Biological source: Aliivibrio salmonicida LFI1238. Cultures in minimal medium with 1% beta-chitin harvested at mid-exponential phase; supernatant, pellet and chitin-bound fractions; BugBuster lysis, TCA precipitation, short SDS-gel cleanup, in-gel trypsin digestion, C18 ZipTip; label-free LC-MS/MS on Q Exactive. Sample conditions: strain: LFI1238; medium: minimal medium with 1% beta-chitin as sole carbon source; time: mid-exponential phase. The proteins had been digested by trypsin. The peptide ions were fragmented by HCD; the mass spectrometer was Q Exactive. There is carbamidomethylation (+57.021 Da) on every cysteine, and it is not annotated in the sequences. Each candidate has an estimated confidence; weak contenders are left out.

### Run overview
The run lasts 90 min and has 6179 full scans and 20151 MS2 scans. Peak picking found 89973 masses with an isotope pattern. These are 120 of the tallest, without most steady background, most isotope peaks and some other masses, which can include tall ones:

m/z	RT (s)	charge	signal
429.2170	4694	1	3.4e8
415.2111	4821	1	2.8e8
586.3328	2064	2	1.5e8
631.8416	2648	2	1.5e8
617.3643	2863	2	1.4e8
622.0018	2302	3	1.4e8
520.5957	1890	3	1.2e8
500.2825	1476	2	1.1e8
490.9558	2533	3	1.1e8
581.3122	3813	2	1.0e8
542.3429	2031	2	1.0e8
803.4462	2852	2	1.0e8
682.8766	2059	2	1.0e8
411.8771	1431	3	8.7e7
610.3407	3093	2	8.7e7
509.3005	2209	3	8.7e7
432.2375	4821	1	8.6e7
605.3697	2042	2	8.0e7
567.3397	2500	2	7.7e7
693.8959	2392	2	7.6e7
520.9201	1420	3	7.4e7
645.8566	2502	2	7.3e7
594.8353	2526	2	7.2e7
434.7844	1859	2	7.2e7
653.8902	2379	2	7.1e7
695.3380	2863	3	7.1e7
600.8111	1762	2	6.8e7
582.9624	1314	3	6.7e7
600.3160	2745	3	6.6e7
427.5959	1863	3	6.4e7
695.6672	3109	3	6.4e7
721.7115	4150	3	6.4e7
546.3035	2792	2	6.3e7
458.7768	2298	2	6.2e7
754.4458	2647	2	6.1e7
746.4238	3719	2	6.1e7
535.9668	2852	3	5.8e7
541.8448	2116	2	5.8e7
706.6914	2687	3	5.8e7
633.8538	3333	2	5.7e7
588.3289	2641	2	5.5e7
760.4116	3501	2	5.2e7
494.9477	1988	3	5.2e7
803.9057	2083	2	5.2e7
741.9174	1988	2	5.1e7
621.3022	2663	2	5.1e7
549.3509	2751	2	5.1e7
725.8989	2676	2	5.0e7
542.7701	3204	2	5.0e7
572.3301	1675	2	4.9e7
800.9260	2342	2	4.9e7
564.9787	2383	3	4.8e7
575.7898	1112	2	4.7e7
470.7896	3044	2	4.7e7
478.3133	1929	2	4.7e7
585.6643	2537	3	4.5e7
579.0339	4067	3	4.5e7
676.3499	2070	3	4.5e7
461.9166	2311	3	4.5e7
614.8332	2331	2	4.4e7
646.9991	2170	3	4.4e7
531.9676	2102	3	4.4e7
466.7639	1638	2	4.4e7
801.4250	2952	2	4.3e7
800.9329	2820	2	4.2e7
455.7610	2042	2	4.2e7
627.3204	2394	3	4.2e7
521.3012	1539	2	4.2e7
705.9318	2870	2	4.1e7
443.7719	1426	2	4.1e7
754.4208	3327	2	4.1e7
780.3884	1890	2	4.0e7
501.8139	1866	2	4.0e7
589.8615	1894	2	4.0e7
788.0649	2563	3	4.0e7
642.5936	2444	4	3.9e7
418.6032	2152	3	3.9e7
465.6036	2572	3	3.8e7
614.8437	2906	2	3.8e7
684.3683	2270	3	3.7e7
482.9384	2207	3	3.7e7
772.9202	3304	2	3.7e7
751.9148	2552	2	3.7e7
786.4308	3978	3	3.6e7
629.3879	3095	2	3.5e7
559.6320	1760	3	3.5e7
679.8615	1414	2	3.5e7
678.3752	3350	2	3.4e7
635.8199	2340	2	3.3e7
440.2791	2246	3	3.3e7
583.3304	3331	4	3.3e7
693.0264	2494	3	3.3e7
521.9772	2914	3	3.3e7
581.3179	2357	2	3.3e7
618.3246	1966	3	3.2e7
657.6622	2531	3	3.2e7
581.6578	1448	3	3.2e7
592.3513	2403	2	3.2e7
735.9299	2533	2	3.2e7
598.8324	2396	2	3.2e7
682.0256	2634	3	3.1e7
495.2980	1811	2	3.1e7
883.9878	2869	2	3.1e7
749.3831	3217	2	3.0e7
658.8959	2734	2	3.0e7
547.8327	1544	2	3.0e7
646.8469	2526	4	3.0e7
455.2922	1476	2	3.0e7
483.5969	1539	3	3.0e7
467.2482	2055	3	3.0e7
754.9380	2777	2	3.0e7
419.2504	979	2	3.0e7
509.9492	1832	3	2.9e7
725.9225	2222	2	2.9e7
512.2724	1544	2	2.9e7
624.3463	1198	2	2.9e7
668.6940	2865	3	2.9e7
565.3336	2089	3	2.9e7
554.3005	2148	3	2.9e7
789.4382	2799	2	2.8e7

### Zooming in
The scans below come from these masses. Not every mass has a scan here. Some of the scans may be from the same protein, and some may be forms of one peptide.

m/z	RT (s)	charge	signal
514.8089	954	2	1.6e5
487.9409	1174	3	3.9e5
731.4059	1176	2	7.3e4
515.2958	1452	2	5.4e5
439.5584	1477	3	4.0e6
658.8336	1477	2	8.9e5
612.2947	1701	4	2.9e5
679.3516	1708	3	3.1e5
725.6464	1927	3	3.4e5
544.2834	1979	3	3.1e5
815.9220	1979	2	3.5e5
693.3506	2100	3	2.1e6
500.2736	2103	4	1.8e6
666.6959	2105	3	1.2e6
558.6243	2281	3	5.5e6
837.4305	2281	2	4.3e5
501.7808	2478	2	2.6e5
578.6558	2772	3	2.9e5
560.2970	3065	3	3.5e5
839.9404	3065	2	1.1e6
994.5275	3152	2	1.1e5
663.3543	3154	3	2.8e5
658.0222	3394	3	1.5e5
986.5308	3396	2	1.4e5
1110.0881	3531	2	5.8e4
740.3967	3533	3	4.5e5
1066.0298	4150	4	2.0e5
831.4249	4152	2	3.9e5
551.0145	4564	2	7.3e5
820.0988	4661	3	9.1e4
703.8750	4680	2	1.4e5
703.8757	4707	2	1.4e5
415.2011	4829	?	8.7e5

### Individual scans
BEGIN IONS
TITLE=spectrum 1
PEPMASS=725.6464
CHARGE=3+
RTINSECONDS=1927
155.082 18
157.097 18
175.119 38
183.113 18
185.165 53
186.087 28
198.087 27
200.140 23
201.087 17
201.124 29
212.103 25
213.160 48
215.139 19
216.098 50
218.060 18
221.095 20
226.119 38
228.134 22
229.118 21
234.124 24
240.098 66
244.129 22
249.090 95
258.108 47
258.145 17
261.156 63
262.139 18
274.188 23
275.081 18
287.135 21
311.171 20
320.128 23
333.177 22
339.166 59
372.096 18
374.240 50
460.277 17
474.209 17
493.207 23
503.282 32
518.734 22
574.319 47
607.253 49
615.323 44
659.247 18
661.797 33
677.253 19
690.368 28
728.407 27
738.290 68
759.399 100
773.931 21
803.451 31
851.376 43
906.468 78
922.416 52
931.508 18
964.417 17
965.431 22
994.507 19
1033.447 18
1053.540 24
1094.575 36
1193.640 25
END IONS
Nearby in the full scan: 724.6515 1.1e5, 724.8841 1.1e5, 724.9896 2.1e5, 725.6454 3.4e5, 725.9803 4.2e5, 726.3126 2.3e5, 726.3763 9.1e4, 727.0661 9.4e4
Putative peptide: M(ox)TAN(deam)GNAGCNNFFGQAELNK
Confidence in the match: favoured, 70%
Competing matches: M(ox)TANGN(deam)AGCNNFFGQAELNK [outside chance, 15%]
Peak identities (best match):
261.156: y2
374.240: y3
503.282: y4
574.319: y5
759.399: y7
906.468: y8
1053.540: y9
249.090: b2
320.128: b3
677.253: b7
244.129: y2-NH3
659.247: b7-H2O
221.095: a2

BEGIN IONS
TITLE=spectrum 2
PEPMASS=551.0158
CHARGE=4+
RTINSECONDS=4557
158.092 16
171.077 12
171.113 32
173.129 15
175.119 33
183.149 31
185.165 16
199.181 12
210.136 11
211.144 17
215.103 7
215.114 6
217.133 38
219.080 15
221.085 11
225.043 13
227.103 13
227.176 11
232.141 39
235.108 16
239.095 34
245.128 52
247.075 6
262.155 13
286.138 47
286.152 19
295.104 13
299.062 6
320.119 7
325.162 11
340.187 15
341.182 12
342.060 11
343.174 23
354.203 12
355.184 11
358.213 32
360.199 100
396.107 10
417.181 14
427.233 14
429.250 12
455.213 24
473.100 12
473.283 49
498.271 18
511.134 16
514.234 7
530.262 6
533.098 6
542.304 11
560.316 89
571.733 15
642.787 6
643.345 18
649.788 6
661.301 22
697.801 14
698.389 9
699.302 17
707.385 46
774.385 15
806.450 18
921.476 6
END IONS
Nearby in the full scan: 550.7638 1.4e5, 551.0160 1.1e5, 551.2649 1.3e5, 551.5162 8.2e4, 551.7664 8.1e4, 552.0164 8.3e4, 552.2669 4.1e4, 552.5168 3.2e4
Putative peptide: no reliable match

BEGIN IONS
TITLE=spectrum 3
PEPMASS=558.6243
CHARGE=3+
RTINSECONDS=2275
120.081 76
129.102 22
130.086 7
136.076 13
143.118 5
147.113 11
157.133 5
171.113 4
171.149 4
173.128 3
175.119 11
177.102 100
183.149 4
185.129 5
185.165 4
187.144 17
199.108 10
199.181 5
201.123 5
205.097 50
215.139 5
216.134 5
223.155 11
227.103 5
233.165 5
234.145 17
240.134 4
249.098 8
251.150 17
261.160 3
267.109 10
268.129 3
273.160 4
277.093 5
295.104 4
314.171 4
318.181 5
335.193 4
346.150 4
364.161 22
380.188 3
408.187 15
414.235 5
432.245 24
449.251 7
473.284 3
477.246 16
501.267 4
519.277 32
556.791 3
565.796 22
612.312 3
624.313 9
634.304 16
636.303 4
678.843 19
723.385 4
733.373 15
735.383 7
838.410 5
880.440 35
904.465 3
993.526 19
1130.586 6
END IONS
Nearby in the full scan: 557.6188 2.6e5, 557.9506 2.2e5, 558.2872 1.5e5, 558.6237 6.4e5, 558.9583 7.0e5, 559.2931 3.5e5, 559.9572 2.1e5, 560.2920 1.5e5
Putative peptide: GFLPEHLFVDSPTSK
Confidence in the match: secure, 99%
Peak identities:
147.113: y1
234.145: y2
335.193: y3
432.245: y4
519.277: y5
634.304: y6
733.373: y7
880.440: y8
993.526: y9
1130.586: y10
565.796: y10^2
678.843: y12^2
735.383: y13^2
205.097: b2
318.181: b3
129.102: y1-H2O
130.086: y1-NH3
216.134: y2-H2O
414.235: y4-H2O
501.267: y5-H2O
556.791: y10-H2O^2
177.102: a2
171.113: int. PT-CO
199.108: int. PT
223.155: int. HL-CO
227.103: int. PE
233.165: int. FL-CO
249.098: int. EH-H2O
251.150: int. HL
261.160: int. FL
267.109: int. EH
346.150: int. PEH-H2O
364.161: int. PEH
477.246: int. LPEH
624.313: int. PEHLF
723.385: int. PEHLFV
120.081: imm F

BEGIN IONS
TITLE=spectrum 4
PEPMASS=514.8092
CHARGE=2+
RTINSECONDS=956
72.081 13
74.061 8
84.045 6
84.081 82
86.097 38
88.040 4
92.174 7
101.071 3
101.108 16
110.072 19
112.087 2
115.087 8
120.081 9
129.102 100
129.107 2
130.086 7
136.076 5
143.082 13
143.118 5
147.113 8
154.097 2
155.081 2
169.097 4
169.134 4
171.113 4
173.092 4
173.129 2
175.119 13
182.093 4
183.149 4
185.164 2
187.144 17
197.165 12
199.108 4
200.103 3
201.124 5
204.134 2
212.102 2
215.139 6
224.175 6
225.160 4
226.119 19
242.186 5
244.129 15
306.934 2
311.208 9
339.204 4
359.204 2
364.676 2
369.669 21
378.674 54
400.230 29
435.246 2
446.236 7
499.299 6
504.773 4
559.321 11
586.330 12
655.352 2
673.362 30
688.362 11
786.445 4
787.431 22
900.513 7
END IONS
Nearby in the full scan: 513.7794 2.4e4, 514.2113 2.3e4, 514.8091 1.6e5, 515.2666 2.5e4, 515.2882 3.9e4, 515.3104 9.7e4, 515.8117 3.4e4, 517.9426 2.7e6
Putative peptide: KLVELSPSR
Confidence in the match: secure, 99%
Peak identities:
175.119: y1
359.204: y3
446.236: y4
559.321: y5
688.362: y6
787.431: y7
900.513: y8
242.186: b2
224.175: b2-H2O
225.160: b2-NH3
101.108: a1
72.081: imm V
84.045: imm E-H2O
84.081: imm K-NH3
86.097: imm L/I
112.087: imm R-NH3
Likely interfering peptide: AATLSSVPAGR, charge 2, m/z 515.29; its peaks: b2 143.082, b3 244.129, y4 400.230, y5 499.299, y6 586.330, y7 673.362, y8 786.445

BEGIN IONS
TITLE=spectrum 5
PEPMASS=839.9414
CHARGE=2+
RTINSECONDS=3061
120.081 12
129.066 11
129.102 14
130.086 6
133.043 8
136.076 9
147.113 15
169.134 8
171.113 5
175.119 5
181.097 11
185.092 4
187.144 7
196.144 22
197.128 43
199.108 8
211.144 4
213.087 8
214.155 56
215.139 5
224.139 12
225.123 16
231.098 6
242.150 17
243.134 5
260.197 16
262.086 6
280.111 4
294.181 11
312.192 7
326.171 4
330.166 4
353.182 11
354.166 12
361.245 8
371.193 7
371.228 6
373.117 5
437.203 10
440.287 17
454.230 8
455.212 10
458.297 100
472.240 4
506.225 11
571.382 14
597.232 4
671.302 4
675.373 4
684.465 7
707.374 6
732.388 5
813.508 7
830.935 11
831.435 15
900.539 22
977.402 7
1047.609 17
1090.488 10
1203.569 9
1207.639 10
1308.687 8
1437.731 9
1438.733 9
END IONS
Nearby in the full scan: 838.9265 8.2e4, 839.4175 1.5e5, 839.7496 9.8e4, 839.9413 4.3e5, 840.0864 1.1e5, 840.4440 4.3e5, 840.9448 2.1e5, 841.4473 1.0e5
Putative peptide: QIETCFSELLPTLK
Confidence in the match: secure, 99%
Peak identities:
147.113: y1
260.197: y2
361.245: y3
458.297: y4
571.382: y5
684.465: y6
813.508: y7
900.539: y8
1047.609: y9
1207.639: y10
1308.687: y11
1437.731: y12
242.150: b2
371.193: b3
472.240: b4
129.102: y1-H2O
130.086: y1-NH3
440.287: y4-H2O
224.139: b2-H2O
225.123: b2-NH3
353.182: b3-H2O
354.166: b3-NH3
454.230: b4-H2O
455.212: b4-NH3
977.402: b8-H2O
1090.488: b9-H2O
1203.569: b10-H2O
214.155: a2
830.935: prec-H2O^2
171.113: int. PT-CO
181.097: int. PT-H2O
187.144: int. TL-CO
197.128: int. TL-H2O
199.108: int. PT
211.144: int. LP
213.087: int. ET-H2O
215.139: int. TL
231.098: int. ET
243.134: int. IE
262.086: int. TC
294.181: int. LPT-H2O
312.192: int. LPT
330.166: int. SEL
120.081: imm F
133.043: imm C(cam)
831.435: prec-H2O^2 M+1
1438.733: y12 M+1

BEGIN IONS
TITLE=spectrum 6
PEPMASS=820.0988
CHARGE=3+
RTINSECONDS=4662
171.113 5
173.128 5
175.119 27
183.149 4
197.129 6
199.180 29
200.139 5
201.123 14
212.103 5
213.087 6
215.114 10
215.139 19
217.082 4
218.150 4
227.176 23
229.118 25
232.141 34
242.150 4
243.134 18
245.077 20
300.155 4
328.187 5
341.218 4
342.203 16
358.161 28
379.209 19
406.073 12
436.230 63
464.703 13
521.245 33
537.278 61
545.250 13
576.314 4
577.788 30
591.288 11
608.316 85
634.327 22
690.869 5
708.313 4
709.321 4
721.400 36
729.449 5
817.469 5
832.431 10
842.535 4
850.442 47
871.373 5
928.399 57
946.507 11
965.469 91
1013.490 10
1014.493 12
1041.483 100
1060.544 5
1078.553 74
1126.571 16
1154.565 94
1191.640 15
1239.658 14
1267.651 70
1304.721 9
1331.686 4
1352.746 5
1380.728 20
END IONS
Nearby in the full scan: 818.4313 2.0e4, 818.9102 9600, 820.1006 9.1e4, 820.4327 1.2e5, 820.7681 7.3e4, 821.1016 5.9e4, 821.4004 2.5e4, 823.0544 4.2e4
Putative peptide: RLCDYYGLLLILDEIATGFGR
Confidence in the match: secure, 99%
Peak identities:
175.119: y1
232.141: y2
379.209: y3
436.230: y4
537.278: y5
608.316: y6
721.400: y7
850.442: y8
965.469: y9
1078.553: y10
1191.640: y11
1304.721: y12
545.250: b4
708.313: b5
871.373: b6
928.399: b7
464.703: b7^2
1041.483: b8
521.245: b8^2
1154.565: b9
577.788: b9^2
1267.651: b10
634.327: b10^2
1380.728: b11
690.869: b11^2
215.114: y2-NH3
591.288: y6-NH3
832.431: y8-H2O
1060.544: y10-H2O
1013.490: a8
1126.571: a9
1239.658: a10
1352.746: a11
171.113: int. GL
199.180: int. LL-CO
201.123: int. LD-CO
215.139: int. EI-CO
217.082: int. DE-CO
227.176: int. LL
229.118: int. LD
243.134: int. EI
245.077: int. DE
342.203: int. ILD
358.161: int. LDE
1014.493: a8 M+1

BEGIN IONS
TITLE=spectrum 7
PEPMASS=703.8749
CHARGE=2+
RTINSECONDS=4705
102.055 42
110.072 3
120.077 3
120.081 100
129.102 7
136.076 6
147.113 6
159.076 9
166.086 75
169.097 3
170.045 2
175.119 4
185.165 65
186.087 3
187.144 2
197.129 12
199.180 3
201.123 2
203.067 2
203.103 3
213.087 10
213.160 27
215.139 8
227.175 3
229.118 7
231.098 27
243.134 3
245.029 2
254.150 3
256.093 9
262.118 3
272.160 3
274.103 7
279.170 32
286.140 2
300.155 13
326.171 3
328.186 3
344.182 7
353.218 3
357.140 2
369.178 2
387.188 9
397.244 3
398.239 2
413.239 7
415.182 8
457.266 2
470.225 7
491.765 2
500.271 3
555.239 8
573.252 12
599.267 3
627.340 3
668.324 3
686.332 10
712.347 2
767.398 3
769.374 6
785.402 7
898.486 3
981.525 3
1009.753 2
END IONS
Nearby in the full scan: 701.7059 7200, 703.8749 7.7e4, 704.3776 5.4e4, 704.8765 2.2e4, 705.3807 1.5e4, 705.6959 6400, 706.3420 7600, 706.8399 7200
Putative peptide: LVN(deam)AIDSALTELF
Confidence in the match: probable, 95%
Peak identities:
166.086: y1
279.170: y2
213.160: b2
328.186: b3
627.340: b6
785.402: b8
898.486: b9
767.398: b8-H2O
981.525: b10-H2O
185.165: a2
159.076: int. SA
187.144: int. LT-CO
197.129: int. LT-H2O
201.123: int. ID-CO
203.067: int. DS
203.103: int. TE-CO
213.087: int. TE-H2O
215.139: int. LT
229.118: int. ID
231.098: int. TE
243.134: int. EL
254.150: int. SAL-H2O
256.093: int. DSA-H2O
272.160: int. SAL
274.103: int. DSA
286.140: int. VN(deam)A
300.155: int. N(deam)AI
326.171: int. LTE-H2O
344.182: int. LTE
387.188: int. AIDS
415.182: int. N(deam)AID
457.266: int. LTEL
102.055: imm E
120.081: imm F

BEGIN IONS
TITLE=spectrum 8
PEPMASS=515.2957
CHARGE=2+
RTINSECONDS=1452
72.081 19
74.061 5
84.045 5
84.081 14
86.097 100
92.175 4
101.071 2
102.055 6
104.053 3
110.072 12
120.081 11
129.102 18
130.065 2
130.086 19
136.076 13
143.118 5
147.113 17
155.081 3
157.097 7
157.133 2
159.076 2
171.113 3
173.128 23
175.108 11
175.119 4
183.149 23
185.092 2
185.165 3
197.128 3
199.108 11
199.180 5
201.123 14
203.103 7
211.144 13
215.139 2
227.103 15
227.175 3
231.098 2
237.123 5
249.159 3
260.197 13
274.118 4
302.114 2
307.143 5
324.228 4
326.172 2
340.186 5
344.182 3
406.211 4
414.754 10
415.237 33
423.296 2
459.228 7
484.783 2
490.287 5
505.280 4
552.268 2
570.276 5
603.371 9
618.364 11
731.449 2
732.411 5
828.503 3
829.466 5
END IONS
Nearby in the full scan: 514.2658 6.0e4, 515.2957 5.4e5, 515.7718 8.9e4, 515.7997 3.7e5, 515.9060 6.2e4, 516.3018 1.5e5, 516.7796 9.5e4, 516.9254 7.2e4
Putative peptide: ISPELTEIK
Confidence in the match: secure, 99%
Peak identities:
147.113: y1
260.197: y2
490.287: y4
603.371: y5
732.411: y6
829.466: y7
415.237: y7^2
201.123: b2
129.102: y1-H2O
130.086: y1-NH3
173.128: a2
157.097: int. SP-CO
185.092: int. SP
197.128: int. LT-H2O
199.108: int. PE-CO
215.139: int. LT
227.103: int. PE
231.098: int. TE
326.172: int. ELT-H2O
340.186: int. PEL
344.182: int. ELT
570.276: int. PELTE
74.061: imm T
84.045: imm E-H2O
84.081: imm K-NH3
86.097: imm L/I
102.055: imm E
Likely interfering peptide: TTPIIVVCK, charge 2, m/z 515.80; its peaks: b2 203.103, y2 307.143, y3 406.211, y4 505.280, y5 618.364, y6 731.449, y7 828.503

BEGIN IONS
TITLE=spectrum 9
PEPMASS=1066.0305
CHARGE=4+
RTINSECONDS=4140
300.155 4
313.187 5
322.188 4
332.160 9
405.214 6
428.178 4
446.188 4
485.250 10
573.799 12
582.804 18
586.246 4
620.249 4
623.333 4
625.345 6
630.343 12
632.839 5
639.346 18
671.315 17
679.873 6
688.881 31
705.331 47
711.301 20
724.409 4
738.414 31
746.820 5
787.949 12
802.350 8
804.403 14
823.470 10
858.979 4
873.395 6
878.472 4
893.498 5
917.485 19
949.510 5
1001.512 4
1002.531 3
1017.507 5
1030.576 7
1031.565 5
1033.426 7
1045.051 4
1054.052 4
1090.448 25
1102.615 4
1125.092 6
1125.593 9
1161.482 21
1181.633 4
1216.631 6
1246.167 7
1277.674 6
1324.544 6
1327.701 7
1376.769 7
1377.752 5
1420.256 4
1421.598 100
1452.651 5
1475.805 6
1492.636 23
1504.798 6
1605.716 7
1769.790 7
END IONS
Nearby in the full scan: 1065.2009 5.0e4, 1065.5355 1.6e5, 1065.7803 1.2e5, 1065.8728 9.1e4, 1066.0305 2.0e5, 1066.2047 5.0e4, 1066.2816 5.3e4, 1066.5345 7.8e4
Putative peptide: unidentified

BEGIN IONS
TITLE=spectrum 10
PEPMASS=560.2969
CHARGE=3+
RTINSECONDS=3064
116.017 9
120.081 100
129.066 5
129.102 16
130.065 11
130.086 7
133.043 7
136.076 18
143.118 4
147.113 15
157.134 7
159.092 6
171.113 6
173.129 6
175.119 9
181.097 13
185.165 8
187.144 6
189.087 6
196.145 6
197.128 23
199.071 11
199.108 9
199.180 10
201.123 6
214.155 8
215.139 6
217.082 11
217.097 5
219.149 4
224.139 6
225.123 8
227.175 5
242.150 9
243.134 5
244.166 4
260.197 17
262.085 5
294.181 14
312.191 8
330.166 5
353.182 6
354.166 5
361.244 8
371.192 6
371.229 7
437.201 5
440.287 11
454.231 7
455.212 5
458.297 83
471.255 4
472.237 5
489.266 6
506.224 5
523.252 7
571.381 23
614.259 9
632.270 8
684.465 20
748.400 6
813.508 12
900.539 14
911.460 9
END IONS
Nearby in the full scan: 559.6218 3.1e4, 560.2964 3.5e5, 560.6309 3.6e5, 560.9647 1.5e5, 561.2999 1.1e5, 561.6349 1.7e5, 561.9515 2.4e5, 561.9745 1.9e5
Same neutral mass as scan 5, at another charge and at about the same time. The peaks in common include that scan's y1, y2, y3, y4, y5, y6, y7 and y8.
Putative peptide: QIETCFSELLPTLK
Confidence in the match: secure, 99%
Peak identities:
147.113: y1
260.197: y2
361.244: y3
458.297: y4
571.381: y5
684.465: y6
813.508: y7
900.539: y8
242.150: b2
371.192: b3
472.237: b4
632.270: b5
129.102: y1-H2O
130.086: y1-NH3
440.287: y4-H2O
224.139: b2-H2O
225.123: b2-NH3
353.182: b3-H2O
354.166: b3-NH3
454.231: b4-H2O
455.212: b4-NH3
614.259: b5-H2O
214.155: a2
171.113: int. PT-CO
181.097: int. PT-H2O
187.144: int. TL-CO
189.087: int. SE-CO
197.128: int. TL-H2O
199.071: int. SE-H2O
199.108: int. PT
199.180: int. LL-CO
215.139: int. TL
217.082: int. SE
227.175: int. LL
243.134: int. IE
262.085: int. TC
294.181: int. LPT-H2O
312.191: int. LPT
330.166: int. SEL
120.081: imm F
133.043: imm C(cam)

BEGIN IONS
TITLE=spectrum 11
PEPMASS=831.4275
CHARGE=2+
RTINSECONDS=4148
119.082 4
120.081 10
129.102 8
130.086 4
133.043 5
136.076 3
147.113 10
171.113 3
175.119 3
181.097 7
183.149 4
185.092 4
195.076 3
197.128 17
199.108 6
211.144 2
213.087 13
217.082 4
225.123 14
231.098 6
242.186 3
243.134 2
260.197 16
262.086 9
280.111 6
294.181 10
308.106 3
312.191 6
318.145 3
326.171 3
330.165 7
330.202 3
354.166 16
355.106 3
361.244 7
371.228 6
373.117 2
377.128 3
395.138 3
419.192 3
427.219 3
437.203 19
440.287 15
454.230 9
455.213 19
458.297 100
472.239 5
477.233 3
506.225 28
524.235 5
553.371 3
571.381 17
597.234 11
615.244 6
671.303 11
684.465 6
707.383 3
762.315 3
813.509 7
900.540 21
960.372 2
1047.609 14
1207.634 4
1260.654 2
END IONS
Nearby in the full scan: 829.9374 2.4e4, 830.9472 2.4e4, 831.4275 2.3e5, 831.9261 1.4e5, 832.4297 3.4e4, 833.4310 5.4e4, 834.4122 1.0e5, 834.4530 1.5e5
Against scan 5, this peptide measures about 17.03 Da lighter. Shared peaks include scan 5's y3, y4, y5, y6, y7, y8, y9 and y10. Moved by the same mass: scan 5's b2 to 225.123, b3 to 354.166, b4 to 455.213.
Putative peptide: (pyro)-QIETCFSELLPTLK
Confidence in the match: secure, 99%
Peak identities:
147.113: y1
260.197: y2
361.244: y3
458.297: y4
571.381: y5
684.465: y6
813.509: y7
900.540: y8
1047.609: y9
1207.634: y10
225.123: b2
354.166: b3
455.213: b4
615.244: b5
762.315: b6
129.102: y1-H2O
130.086: y1-NH3
242.186: y2-H2O
440.287: y4-H2O
553.371: y5-H2O
437.203: b4-H2O
597.234: b5-H2O
960.372: b8-H2O
197.128: a2
326.171: a3
427.219: a4
171.113: int. PT-CO
181.097: int. PT-H2O
183.149: int. LP-CO
199.108: int. PT
211.144: int. LP
213.087: int. ET-H2O
217.082: int. SE
231.098: int. ET
243.134: int. IE
262.086: int. TC
280.111: int. CF-CO
294.181: int. LPT-H2O
308.106: int. CF
312.191: int. LPT
330.165: int. SEL
377.128: int. CFS-H2O
395.138: int. CFS
477.233: int. FSEL
120.081: imm F
133.043: imm C(cam)

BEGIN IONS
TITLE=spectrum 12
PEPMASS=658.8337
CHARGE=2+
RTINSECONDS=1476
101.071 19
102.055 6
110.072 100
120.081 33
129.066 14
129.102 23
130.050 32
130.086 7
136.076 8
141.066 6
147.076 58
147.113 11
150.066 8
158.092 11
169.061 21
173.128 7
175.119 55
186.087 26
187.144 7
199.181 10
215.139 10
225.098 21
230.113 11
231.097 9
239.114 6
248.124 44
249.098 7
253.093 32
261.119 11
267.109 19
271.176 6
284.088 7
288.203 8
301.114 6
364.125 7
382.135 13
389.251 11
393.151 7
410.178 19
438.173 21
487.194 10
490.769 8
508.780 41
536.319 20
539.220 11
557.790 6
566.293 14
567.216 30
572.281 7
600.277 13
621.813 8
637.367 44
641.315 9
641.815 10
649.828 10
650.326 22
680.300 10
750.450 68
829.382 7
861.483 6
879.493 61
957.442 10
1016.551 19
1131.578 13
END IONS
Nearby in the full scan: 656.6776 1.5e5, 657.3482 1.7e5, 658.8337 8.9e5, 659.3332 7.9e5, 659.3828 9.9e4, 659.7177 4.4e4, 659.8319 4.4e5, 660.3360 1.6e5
Putative peptide: GQDHELTFTLR
Confidence in the match: secure, 99%
Peak identities:
175.119: y1
288.203: y2
389.251: y3
536.319: y4
637.367: y5
750.450: y6
879.493: y7
1016.551: y8
508.780: y8^2
1131.578: y9
566.293: y9^2
186.087: b2
301.114: b3
438.173: b4
567.216: b5
680.300: b6
271.176: y2-NH3
861.483: y7-H2O
621.813: y10-NH3^2
169.061: b2-NH3
284.088: b3-NH3
158.092: a2
410.178: a4
539.220: a5
649.828: prec-H2O^2
650.326: prec-NH3^2
187.144: int. LT-CO
215.139: int. LT
225.098: int. DH-CO
239.114: int. HE-CO
249.098: int. HE-H2O
253.093: int. DH
267.109: int. HE
364.125: int. DHE-H2O
382.135: int. DHE
101.071: imm Q
102.055: imm E
110.072: imm H
120.081: imm F
Likely interfering peptide: FSDHITQQLTQ, charge 2, m/z 659.33; its peaks: y1 147.076, y2 248.124, b4 487.194, b5 600.277, b7 829.382, b8 957.442

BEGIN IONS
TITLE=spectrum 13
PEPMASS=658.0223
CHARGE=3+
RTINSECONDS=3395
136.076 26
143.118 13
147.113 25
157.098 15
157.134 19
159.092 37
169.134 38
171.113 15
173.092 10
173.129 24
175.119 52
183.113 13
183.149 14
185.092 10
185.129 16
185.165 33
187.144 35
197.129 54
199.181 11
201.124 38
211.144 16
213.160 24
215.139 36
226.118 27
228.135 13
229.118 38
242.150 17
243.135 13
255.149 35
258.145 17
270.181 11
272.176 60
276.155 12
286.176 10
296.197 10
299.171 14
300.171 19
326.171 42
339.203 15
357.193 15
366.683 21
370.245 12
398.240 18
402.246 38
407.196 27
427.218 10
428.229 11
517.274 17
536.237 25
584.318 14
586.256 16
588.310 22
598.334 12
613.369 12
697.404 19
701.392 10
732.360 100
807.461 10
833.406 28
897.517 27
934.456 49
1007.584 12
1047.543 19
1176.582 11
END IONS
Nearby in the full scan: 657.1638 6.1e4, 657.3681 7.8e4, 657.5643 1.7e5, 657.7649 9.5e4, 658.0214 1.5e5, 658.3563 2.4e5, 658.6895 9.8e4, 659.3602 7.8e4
Putative peptide: WLGAIGVVELTTPVEMEK
Confidence in the match: secure, 99%
Peak identities:
147.113: y1
276.155: y2
407.196: y3
536.237: y4
732.360: y6
366.683: y6^2
833.406: y7
934.456: y8
1047.543: y9
1176.582: y10
300.171: b2
357.193: b3
428.229: b4
598.334: b6
697.404: b7
258.145: y2-H2O
272.176: a2
242.150: int. LGA
270.181: int. IGV
299.171: int. GAIG
326.171: int. PVE
427.218: int. TPVE
586.256: int. PVEME
159.092: imm W

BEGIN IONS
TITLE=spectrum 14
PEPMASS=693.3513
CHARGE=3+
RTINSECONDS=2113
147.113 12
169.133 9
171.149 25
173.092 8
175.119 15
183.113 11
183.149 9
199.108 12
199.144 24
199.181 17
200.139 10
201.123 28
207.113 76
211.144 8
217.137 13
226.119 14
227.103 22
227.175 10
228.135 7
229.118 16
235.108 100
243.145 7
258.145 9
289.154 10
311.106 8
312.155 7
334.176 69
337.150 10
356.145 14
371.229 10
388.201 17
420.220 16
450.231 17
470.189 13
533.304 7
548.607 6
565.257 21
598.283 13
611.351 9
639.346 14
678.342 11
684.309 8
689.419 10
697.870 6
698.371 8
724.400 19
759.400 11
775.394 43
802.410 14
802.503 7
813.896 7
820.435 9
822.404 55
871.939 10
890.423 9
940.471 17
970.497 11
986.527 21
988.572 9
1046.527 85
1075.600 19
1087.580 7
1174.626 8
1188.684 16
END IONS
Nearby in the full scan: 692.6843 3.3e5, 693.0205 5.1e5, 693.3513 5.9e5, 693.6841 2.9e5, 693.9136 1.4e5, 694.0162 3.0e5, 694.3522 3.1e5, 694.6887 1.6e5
Putative peptide: LIYM(ox)M(ox)PPFISEPEHITK
Confidence in the match: probable, 90%
Peak identities:
147.113: y1
724.400: y6
940.471: y8
697.870: y12^2
227.175: b2
684.309: b5
199.181: a2
698.371: y12^2 M+1

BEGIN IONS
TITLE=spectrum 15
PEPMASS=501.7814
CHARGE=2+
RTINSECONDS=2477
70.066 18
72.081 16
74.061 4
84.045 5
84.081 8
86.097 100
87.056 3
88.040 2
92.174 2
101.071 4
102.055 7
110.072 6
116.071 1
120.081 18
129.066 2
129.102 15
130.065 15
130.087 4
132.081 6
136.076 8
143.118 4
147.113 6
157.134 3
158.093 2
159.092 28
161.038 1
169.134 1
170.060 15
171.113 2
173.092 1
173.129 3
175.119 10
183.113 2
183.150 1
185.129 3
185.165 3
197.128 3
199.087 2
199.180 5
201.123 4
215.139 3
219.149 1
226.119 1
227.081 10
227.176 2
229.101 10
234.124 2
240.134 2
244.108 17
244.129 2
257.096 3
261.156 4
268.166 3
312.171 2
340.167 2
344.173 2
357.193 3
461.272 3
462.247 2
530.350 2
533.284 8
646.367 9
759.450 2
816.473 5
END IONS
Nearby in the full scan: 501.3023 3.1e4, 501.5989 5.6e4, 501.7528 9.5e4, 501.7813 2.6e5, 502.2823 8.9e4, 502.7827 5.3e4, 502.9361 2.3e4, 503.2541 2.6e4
Putative peptide: WGIIATWR
Confidence in the match: secure, 99%
Peak identities:
175.119: y1
462.247: y3
533.284: y4
646.367: y5
759.450: y6
816.473: y7
244.108: b2
357.193: b3
158.093: y1-NH3
344.173: y2-NH3
143.118: int. GI-CO
157.134: int. IA-CO
171.113: int. GI
173.092: int. AT
185.129: int. IA
199.180: int. II-CO
227.176: int. II
74.061: imm T
86.097: imm L/I
159.092: imm W

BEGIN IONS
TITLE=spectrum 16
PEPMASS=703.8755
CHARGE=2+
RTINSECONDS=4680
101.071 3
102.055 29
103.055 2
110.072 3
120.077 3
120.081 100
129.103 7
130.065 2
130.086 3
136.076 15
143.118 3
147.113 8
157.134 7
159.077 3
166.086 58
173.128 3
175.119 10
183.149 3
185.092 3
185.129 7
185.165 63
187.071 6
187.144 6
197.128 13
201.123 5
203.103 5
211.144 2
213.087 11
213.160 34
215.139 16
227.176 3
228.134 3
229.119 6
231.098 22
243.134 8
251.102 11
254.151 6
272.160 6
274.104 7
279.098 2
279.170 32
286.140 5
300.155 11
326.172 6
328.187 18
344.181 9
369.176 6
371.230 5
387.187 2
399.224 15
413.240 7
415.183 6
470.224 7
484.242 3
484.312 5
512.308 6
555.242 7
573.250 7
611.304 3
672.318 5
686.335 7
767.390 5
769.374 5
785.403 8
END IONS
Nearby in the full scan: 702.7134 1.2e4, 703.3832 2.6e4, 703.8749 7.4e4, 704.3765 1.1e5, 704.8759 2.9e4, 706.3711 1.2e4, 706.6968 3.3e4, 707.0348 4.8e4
Same precursor as scan 7 and at about the same time. The peaks in common include that scan's b2, b3, b8, y1 and y2.
Putative peptide: LVN(deam)AIDSALTELF
Confidence in the match: secure, 99%
Peak identities:
166.086: y1
279.170: y2
213.160: b2
328.187: b3
399.224: b4
512.308: b5
785.403: b8
767.390: b8-H2O
185.165: a2
371.230: a4
484.312: a5
157.134: int. AI-CO
159.077: int. SA
185.129: int. AI
187.071: int. N(deam)A
187.144: int. LT-CO
197.128: int. LT-H2O
201.123: int. ID-CO
203.103: int. TE-CO
213.087: int. TE-H2O
215.139: int. LT
229.119: int. ID
231.098: int. TE
243.134: int. EL
254.151: int. SAL-H2O
272.160: int. SAL
274.104: int. DSA
286.140: int. VN(deam)A
300.155: int. N(deam)AI
326.172: int. LTE-H2O
344.181: int. LTE
387.187: int. AIDS
415.183: int. N(deam)AID
102.055: imm E
120.081: imm F

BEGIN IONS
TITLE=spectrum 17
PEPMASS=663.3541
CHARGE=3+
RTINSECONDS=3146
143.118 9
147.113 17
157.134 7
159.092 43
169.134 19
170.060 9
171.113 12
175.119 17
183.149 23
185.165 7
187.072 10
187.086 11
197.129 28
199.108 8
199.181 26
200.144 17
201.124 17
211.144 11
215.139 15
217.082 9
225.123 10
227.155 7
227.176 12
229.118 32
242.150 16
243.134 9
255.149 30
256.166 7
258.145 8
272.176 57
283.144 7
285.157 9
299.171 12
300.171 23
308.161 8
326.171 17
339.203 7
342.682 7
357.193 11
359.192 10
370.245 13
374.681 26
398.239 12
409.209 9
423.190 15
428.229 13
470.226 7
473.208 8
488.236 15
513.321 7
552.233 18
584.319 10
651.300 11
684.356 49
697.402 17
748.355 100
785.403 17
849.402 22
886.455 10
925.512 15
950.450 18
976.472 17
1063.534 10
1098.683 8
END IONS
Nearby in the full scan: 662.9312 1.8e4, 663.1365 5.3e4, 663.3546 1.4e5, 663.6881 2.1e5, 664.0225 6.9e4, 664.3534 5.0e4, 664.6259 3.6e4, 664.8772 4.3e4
Relative to scan 13, this peptide measures about 16.00 Da heavier. Shared peaks include that scan's b2, b3, b4, b7 and y1. Moved by the same mass, divided by the ion's charge: scan 13's y3 to 423.190, y4 to 552.233, y6 to 748.355, y6^2 to 374.681, y7 to 849.402.
Putative peptide: WLGAIGVVELTTPVEM(ox)EK
Confidence in the match: secure, 99%
Peak identities:
147.113: y1
423.190: y3
552.233: y4
651.300: y5
748.355: y6
374.681: y6^2
849.402: y7
950.450: y8
1063.534: y9
300.171: b2
357.193: b3
428.229: b4
697.402: b7
925.512: b9
258.145: y2-H2O
359.192: y3-CH4SO
488.236: y4-CH4SO
684.356: y6-CH4SO
342.682: y6-CH4SO^2
785.403: y7-CH4SO
886.455: y8-CH4SO
272.176: a2
143.118: int. LG-CO
169.134: int. PV-CO
171.113: int. LG
197.129: int. PV
199.108: int. TP
201.124: int. VE-CO
215.139: int. LT
225.123: int. EL-H2O
229.118: int. VE
242.150: int. LGA
243.134: int. EL
256.166: int. GVV
299.171: int. GAIG
308.161: int. PVE-H2O
326.171: int. PVE
473.208: int. PVEM(ox)
159.092: imm W

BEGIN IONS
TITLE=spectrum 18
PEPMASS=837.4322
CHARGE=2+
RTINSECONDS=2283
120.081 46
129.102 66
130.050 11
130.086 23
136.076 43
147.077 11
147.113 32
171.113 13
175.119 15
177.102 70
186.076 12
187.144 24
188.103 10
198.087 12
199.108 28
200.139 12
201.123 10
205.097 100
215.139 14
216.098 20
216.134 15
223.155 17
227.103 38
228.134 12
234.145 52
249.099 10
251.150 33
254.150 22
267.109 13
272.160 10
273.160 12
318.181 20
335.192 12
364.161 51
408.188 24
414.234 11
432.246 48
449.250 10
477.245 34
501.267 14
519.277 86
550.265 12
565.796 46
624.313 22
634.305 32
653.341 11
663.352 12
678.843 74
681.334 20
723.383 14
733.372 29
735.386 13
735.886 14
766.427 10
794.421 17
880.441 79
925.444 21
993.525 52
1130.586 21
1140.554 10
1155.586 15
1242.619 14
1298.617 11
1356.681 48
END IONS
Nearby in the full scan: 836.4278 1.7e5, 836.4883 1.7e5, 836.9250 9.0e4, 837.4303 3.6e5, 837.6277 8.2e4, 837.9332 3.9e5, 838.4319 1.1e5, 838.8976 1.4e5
The same neutral mass as scan 3, at another charge and at about the same time. The peaks in common include that scan's y6, y7, y8, y9, y10, y10^2, y12^2 and y13^2.
Putative peptide: GFLPEHLFVDSPTSK
Confidence in the match: secure, 99%
Peak identities:
147.113: y1
234.145: y2
335.192: y3
432.246: y4
519.277: y5
634.305: y6
733.372: y7
880.441: y8
993.525: y9
1130.586: y10
565.796: y10^2
1356.681: y12
678.843: y12^2
735.386: y13^2
205.097: b2
318.181: b3
681.334: b6
794.421: b7
1155.586: b10
1242.619: b11
129.102: y1-H2O
130.086: y1-NH3
216.134: y2-H2O
414.234: y4-H2O
501.267: y5-H2O
177.102: a2
653.341: a6
766.427: a7
171.113: int. PT-CO
199.108: int. PT
223.155: int. HL-CO
227.103: int. PE
249.099: int. EH-H2O
251.150: int. HL
267.109: int. EH
364.161: int. PEH
477.245: int. LPEH
624.313: int. PEHLF
723.383: int. PEHLFV
120.081: imm F
735.886: y13^2 M+1

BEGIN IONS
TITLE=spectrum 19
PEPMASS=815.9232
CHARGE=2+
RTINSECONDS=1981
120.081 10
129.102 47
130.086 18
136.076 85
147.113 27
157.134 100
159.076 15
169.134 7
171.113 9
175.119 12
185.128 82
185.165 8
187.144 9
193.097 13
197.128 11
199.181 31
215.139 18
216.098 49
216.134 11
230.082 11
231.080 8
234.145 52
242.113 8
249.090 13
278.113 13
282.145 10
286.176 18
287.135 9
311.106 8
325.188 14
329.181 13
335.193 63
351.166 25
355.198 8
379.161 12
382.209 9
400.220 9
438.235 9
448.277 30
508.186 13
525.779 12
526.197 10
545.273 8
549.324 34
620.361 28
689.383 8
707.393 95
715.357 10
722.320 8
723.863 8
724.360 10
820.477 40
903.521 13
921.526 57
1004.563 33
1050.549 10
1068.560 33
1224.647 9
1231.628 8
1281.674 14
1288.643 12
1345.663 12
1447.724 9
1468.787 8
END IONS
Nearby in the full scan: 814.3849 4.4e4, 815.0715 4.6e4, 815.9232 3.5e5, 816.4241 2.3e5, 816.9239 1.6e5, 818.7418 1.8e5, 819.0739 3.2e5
Putative peptide: ALTGGYM(ox)TLSATLTSK
Confidence in the match: secure, 99%
Peak identities:
147.113: y1
234.145: y2
335.193: y3
448.277: y4
549.324: y5
620.361: y6
707.393: y7
820.477: y8
921.526: y9
1068.560: y10
1231.628: y11
1288.643: y12
1345.663: y13
723.863: y14^2
185.128: b2
286.176: b3
400.220: b5
129.102: y1-H2O
130.086: y1-NH3
216.134: y2-H2O
689.383: y7-H2O
903.521: y9-H2O
1004.563: y10-CH4SO
1050.549: y10-H2O
525.779: y10-H2O^2
1224.647: y12-CH4SO
1281.674: y13-CH4SO
325.188: b4-H2O
382.209: b5-H2O
545.273: b6-H2O
157.134: a2
159.076: int. TG
187.144: int. LT-CO
197.128: int. LT-H2O
215.139: int. LT
216.098: int. TGG
231.080: int. M(ox)T-H2O
249.090: int. M(ox)T
278.113: int. GGY
311.106: int. YM(ox)
329.181: int. LTGG
379.161: int. TGGY
136.076: imm Y
724.360: y14^2 M+1

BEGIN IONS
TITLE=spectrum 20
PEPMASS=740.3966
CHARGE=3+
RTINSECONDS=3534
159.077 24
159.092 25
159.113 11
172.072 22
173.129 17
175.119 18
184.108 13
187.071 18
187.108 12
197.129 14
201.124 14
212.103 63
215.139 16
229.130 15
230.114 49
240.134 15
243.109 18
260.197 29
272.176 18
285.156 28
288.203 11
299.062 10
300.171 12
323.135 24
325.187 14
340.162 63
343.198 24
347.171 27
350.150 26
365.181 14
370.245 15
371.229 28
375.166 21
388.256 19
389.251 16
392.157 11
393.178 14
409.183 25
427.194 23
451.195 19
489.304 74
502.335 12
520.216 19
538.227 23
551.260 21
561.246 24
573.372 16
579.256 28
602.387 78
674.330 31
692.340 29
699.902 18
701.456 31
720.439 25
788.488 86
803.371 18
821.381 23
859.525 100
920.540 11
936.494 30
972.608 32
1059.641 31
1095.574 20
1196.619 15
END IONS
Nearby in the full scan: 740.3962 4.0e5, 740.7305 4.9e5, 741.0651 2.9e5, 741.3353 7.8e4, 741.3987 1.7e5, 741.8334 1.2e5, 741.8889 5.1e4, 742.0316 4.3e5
Putative peptide: AGTYWIEPNQSLASVLTQLK
Confidence in the match: secure, 99%
Peak identities:
260.197: y2
388.256: y3
489.304: y4
602.387: y5
701.456: y6
788.488: y7
859.525: y8
972.608: y9
1059.641: y10
699.902: y13^2
230.114: b3
393.178: b4
579.256: b5
692.340: b6
821.381: b7
370.245: y3-H2O
371.229: y3-NH3
212.103: b3-H2O
375.166: b4-H2O
561.246: b5-H2O
674.330: b6-H2O
803.371: b7-H2O
365.181: a4
551.260: a5
159.077: int. GT
159.113: int. SV-CO
173.129: int. SL-CO
187.108: int. SV
197.129: int. LT-H2O
201.124: int. SL
215.139: int. LT
243.109: int. NQ
272.176: int. WI-CO
300.171: int. WI
325.187: int. LTQ-H2O
340.162: int. PNQ
343.198: int. LTQ
350.150: int. YW
427.194: int. PNQS
451.195: int. TYW
159.092: imm W

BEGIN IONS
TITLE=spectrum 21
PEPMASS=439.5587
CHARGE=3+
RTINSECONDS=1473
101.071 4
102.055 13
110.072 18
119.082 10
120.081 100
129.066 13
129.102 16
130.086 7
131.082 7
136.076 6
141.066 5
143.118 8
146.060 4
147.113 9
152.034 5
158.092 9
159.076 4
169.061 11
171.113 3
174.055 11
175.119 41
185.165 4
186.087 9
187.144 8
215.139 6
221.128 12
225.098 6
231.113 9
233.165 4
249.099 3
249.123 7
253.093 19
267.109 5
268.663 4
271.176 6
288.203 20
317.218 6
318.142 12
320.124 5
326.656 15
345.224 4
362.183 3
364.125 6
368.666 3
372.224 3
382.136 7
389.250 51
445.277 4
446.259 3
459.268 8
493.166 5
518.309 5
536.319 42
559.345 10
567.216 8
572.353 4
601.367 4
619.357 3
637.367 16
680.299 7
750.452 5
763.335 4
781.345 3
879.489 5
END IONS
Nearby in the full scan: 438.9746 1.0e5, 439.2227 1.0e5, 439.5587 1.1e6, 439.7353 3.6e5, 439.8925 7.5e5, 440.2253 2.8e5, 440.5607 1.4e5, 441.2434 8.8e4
Same neutral mass as scan 12, at another charge and at about the same time. Shared peaks include scan 12's b6, y1, y2, y3, y4, y5, y6 and y7.
Putative peptide: GQDHELTFTLR
Confidence in the match: secure, 99%
Peak identities:
175.119: y1
288.203: y2
389.250: y3
536.319: y4
268.663: y4^2
637.367: y5
750.452: y6
879.489: y7
186.087: b2
567.216: b5
680.299: b6
781.345: b7
271.176: y2-NH3
372.224: y3-NH3
518.309: y4-H2O
619.357: y5-H2O
169.061: b2-NH3
763.335: b7-H2O
158.092: a2
187.144: int. LT-CO
215.139: int. LT
221.128: int. TF-CO
225.098: int. DH-CO
231.113: int. TF-H2O
249.099: int. HE-H2O
249.123: int. TF
253.093: int. DH
267.109: int. HE
364.125: int. DHE-H2O
382.136: int. DHE
101.071: imm Q
102.055: imm E
110.072: imm H
120.081: imm F

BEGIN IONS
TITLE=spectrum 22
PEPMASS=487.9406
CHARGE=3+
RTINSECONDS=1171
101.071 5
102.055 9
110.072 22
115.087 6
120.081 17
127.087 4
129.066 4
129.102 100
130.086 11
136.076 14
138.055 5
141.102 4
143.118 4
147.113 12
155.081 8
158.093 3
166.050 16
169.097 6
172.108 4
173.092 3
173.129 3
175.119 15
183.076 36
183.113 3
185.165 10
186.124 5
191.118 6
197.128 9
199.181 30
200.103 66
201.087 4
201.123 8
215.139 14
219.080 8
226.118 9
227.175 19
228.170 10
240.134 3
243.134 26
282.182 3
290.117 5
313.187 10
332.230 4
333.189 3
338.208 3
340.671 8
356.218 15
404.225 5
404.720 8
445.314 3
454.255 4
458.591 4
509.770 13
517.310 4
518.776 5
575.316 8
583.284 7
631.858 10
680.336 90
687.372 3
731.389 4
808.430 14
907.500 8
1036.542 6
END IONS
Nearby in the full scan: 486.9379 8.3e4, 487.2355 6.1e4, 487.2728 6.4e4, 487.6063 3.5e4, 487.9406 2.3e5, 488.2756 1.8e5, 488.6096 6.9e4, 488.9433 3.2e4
Putative peptide: AQLIEVKPGTSYR
Confidence in the match: secure, 99%
Peak identities:
175.119: y1
583.284: y5
680.336: y6
340.671: y6^2
808.430: y7
404.720: y7^2
907.500: y8
454.255: y8^2
1036.542: y9
518.776: y9^2
575.316: y10^2
631.858: y11^2
200.103: b2
313.187: b3
158.093: y1-NH3
509.770: y9-H2O^2
687.372: y12-NH3^2
183.076: b2-NH3
172.108: a2
127.087: int. PG-CO
155.081: int. PG
199.181: int. LI-CO
215.139: int. IE-CO
227.175: int. LI
228.170: int. VK
243.134: int. IE
338.208: int. LIE-H2O
356.218: int. LIE
101.071: imm Q
102.055: imm E
136.076: imm Y

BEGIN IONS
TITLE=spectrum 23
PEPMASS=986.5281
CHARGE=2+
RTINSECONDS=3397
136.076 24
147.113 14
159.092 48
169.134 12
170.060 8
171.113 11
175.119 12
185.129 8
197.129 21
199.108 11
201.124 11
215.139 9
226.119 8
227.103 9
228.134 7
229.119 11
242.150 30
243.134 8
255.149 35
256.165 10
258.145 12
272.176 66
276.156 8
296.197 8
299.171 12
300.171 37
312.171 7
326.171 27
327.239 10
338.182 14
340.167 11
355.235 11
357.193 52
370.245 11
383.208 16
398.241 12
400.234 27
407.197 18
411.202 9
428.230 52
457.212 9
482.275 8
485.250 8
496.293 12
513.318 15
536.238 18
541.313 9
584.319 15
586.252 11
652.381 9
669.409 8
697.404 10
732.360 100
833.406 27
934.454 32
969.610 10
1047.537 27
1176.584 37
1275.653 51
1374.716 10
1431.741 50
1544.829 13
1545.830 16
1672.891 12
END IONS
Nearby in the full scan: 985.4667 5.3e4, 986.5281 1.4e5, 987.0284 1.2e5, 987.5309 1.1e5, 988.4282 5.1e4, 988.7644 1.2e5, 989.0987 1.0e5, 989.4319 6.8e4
Same neutral mass as scan 13, in a different charge state and at about the same time. Recurring here: that scan's y2, y3, y4, y6, y7, y8, y9 and y10.
Putative peptide: WLGAIGVVELTTPVEMEK
Confidence in the match: secure, 99%
Peak identities:
147.113: y1
276.156: y2
407.197: y3
536.238: y4
732.360: y6
833.406: y7
934.454: y8
1047.537: y9
1176.584: y10
1275.653: y11
1374.716: y12
1431.741: y13
1544.829: y14
1672.891: y16
300.171: b2
357.193: b3
428.230: b4
541.313: b5
697.404: b7
258.145: y2-H2O
272.176: a2
400.234: a4
513.318: a5
669.409: a7
169.134: int. PV-CO
171.113: int. LG
185.129: int. AI
197.129: int. PV
199.108: int. TP
201.124: int. VE-CO
215.139: int. LT
229.119: int. VE
242.150: int. LGA
243.134: int. EL
256.165: int. GVV
299.171: int. GAIG
326.171: int. PVE
355.235: int. LGAI
457.212: int. PVEM
586.252: int. PVEME
159.092: imm W
1545.830: y14 M+1

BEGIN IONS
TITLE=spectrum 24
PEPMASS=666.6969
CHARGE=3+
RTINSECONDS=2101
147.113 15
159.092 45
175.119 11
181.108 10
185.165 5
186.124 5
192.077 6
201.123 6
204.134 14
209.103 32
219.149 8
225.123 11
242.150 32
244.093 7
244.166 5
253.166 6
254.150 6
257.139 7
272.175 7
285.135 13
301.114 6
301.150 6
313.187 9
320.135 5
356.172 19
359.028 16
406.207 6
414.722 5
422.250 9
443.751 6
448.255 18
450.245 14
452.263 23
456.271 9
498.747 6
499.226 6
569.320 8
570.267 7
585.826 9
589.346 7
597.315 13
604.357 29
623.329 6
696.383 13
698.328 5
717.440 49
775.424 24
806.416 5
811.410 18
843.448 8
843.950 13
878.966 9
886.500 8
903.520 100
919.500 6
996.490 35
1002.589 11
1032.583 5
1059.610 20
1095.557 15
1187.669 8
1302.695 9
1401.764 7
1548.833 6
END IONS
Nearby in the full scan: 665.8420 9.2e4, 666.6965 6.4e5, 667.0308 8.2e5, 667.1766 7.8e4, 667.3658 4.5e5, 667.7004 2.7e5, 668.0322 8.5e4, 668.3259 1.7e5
Putative peptide: IQAHFVDQGVWIRPFGK
Confidence in the match: secure, 99%
Peak identities:
147.113: y1
204.134: y2
448.255: y4
604.357: y5
717.440: y6
903.520: y7
452.263: y7^2
1002.589: y8
1059.610: y9
1187.669: y10
1302.695: y11
1401.764: y12
1548.833: y13
843.448: y14^2
878.966: y15^2
242.150: b2
313.187: b3
450.245: b4
597.315: b5
696.383: b6
811.410: b7
406.207: b7^2
996.490: b9
498.747: b9^2
1095.557: b10
186.124: y2-H2O
886.500: y7-NH3
443.751: y7-NH3^2
585.826: y10-NH3^2
225.123: b2-NH3
422.250: a4
569.320: a5
181.108: int. AH-CO
209.103: int. AH
244.093: int. DQ
257.139: int. HF-CO
285.135: int. HF
301.114: int. DQG
356.172: int. AHF
456.271: int. WIR
159.092: imm W
843.950: y14^2 M+1
Likely interfering peptide: NSVILSFPQATR, charge 2, m/z 666.87; its peaks: y1 175.119, b3 301.150, y7 806.416, y8 919.500, y9 1032.583

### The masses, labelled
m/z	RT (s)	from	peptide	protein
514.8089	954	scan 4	KLVELSPSR	bioA
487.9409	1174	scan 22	AQLIEVKPGTSYR	mltG
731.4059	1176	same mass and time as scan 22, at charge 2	AQLIEVKPGTSYR	mltG
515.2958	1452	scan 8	ISPELTEIK	mltG
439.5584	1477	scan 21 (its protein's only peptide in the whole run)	GQDHELTFTLR	Heat shock protein (B6EI33) (rests on one peptide)
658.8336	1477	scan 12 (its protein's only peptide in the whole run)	GQDHELTFTLR	Heat shock protein (B6EI33) (rests on one peptide)
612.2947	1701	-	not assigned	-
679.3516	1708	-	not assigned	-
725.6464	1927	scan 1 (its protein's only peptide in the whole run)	M(ox)TAN(deam)GNAGCNNFFGQAELNK (uncertain)	Heat shock protein (B6EI33) (rests on one peptide)
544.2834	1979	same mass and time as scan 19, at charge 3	ALTGGYM(ox)TLSATLTSK	bioA
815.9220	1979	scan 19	ALTGGYM(ox)TLSATLTSK	bioA
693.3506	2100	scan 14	LIYM(ox)M(ox)PPFISEPEHITK	bioA
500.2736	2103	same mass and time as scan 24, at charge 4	IQAHFVDQGVWIRPFGK	bioA
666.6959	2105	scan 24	IQAHFVDQGVWIRPFGK	bioA
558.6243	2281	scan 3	GFLPEHLFVDSPTSK	bioA
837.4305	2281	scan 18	GFLPEHLFVDSPTSK	bioA
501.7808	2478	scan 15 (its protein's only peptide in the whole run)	WGIIATWR	Isoaspartyl peptidase (B6EMF9) (rests on one peptide)
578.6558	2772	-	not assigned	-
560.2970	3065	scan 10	QIETCFSELLPTLK	bioA
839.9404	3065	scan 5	QIETCFSELLPTLK	bioA
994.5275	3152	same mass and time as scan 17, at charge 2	WLGAIGVVELTTPVEM(ox)EK	bioA
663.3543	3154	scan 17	WLGAIGVVELTTPVEM(ox)EK	bioA
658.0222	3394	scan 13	WLGAIGVVELTTPVEMEK	bioA
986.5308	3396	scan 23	WLGAIGVVELTTPVEMEK	bioA
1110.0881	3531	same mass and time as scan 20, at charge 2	AGTYWIEPNQSLASVLTQLK	mltG
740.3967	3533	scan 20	AGTYWIEPNQSLASVLTQLK	mltG
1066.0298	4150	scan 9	not assigned	-
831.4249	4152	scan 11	(pyro)-QIETCFSELLPTLK	bioA
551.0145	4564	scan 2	not assigned	-
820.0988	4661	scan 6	RLCDYYGLLLILDEIATGFGR	bioA
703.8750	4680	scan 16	LVN(deam)AIDSALTELF	bioA
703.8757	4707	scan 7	LVN(deam)AIDSALTELF	bioA
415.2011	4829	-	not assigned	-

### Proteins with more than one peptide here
- Scans 1, 12 and 21: 2 peptides of Heat shock protein (VSAL_I2085, B6EI33). These scans cover residues 66-85 and 133-143 of its 147 residues.
- Scans 3, 4, 5, 6, 7, 10, 11, 13, 14, 16, 17, 18, 19, 23 and 24: 9 peptides of Adenosylmethionine-8-amino-7-oxononanoate aminotransferase (bioA, B6ESC8). These scans cover residues 95-103, 168-182, 234-254, 276-291, 339-352 and 362-426 of its 426 residues.
- Scans 8, 20 and 22: 3 peptides of Endolytic murein transglycosylase (mltG, B6EJ03). These scans cover residues 40-52 and 76-104 of its 336 residues.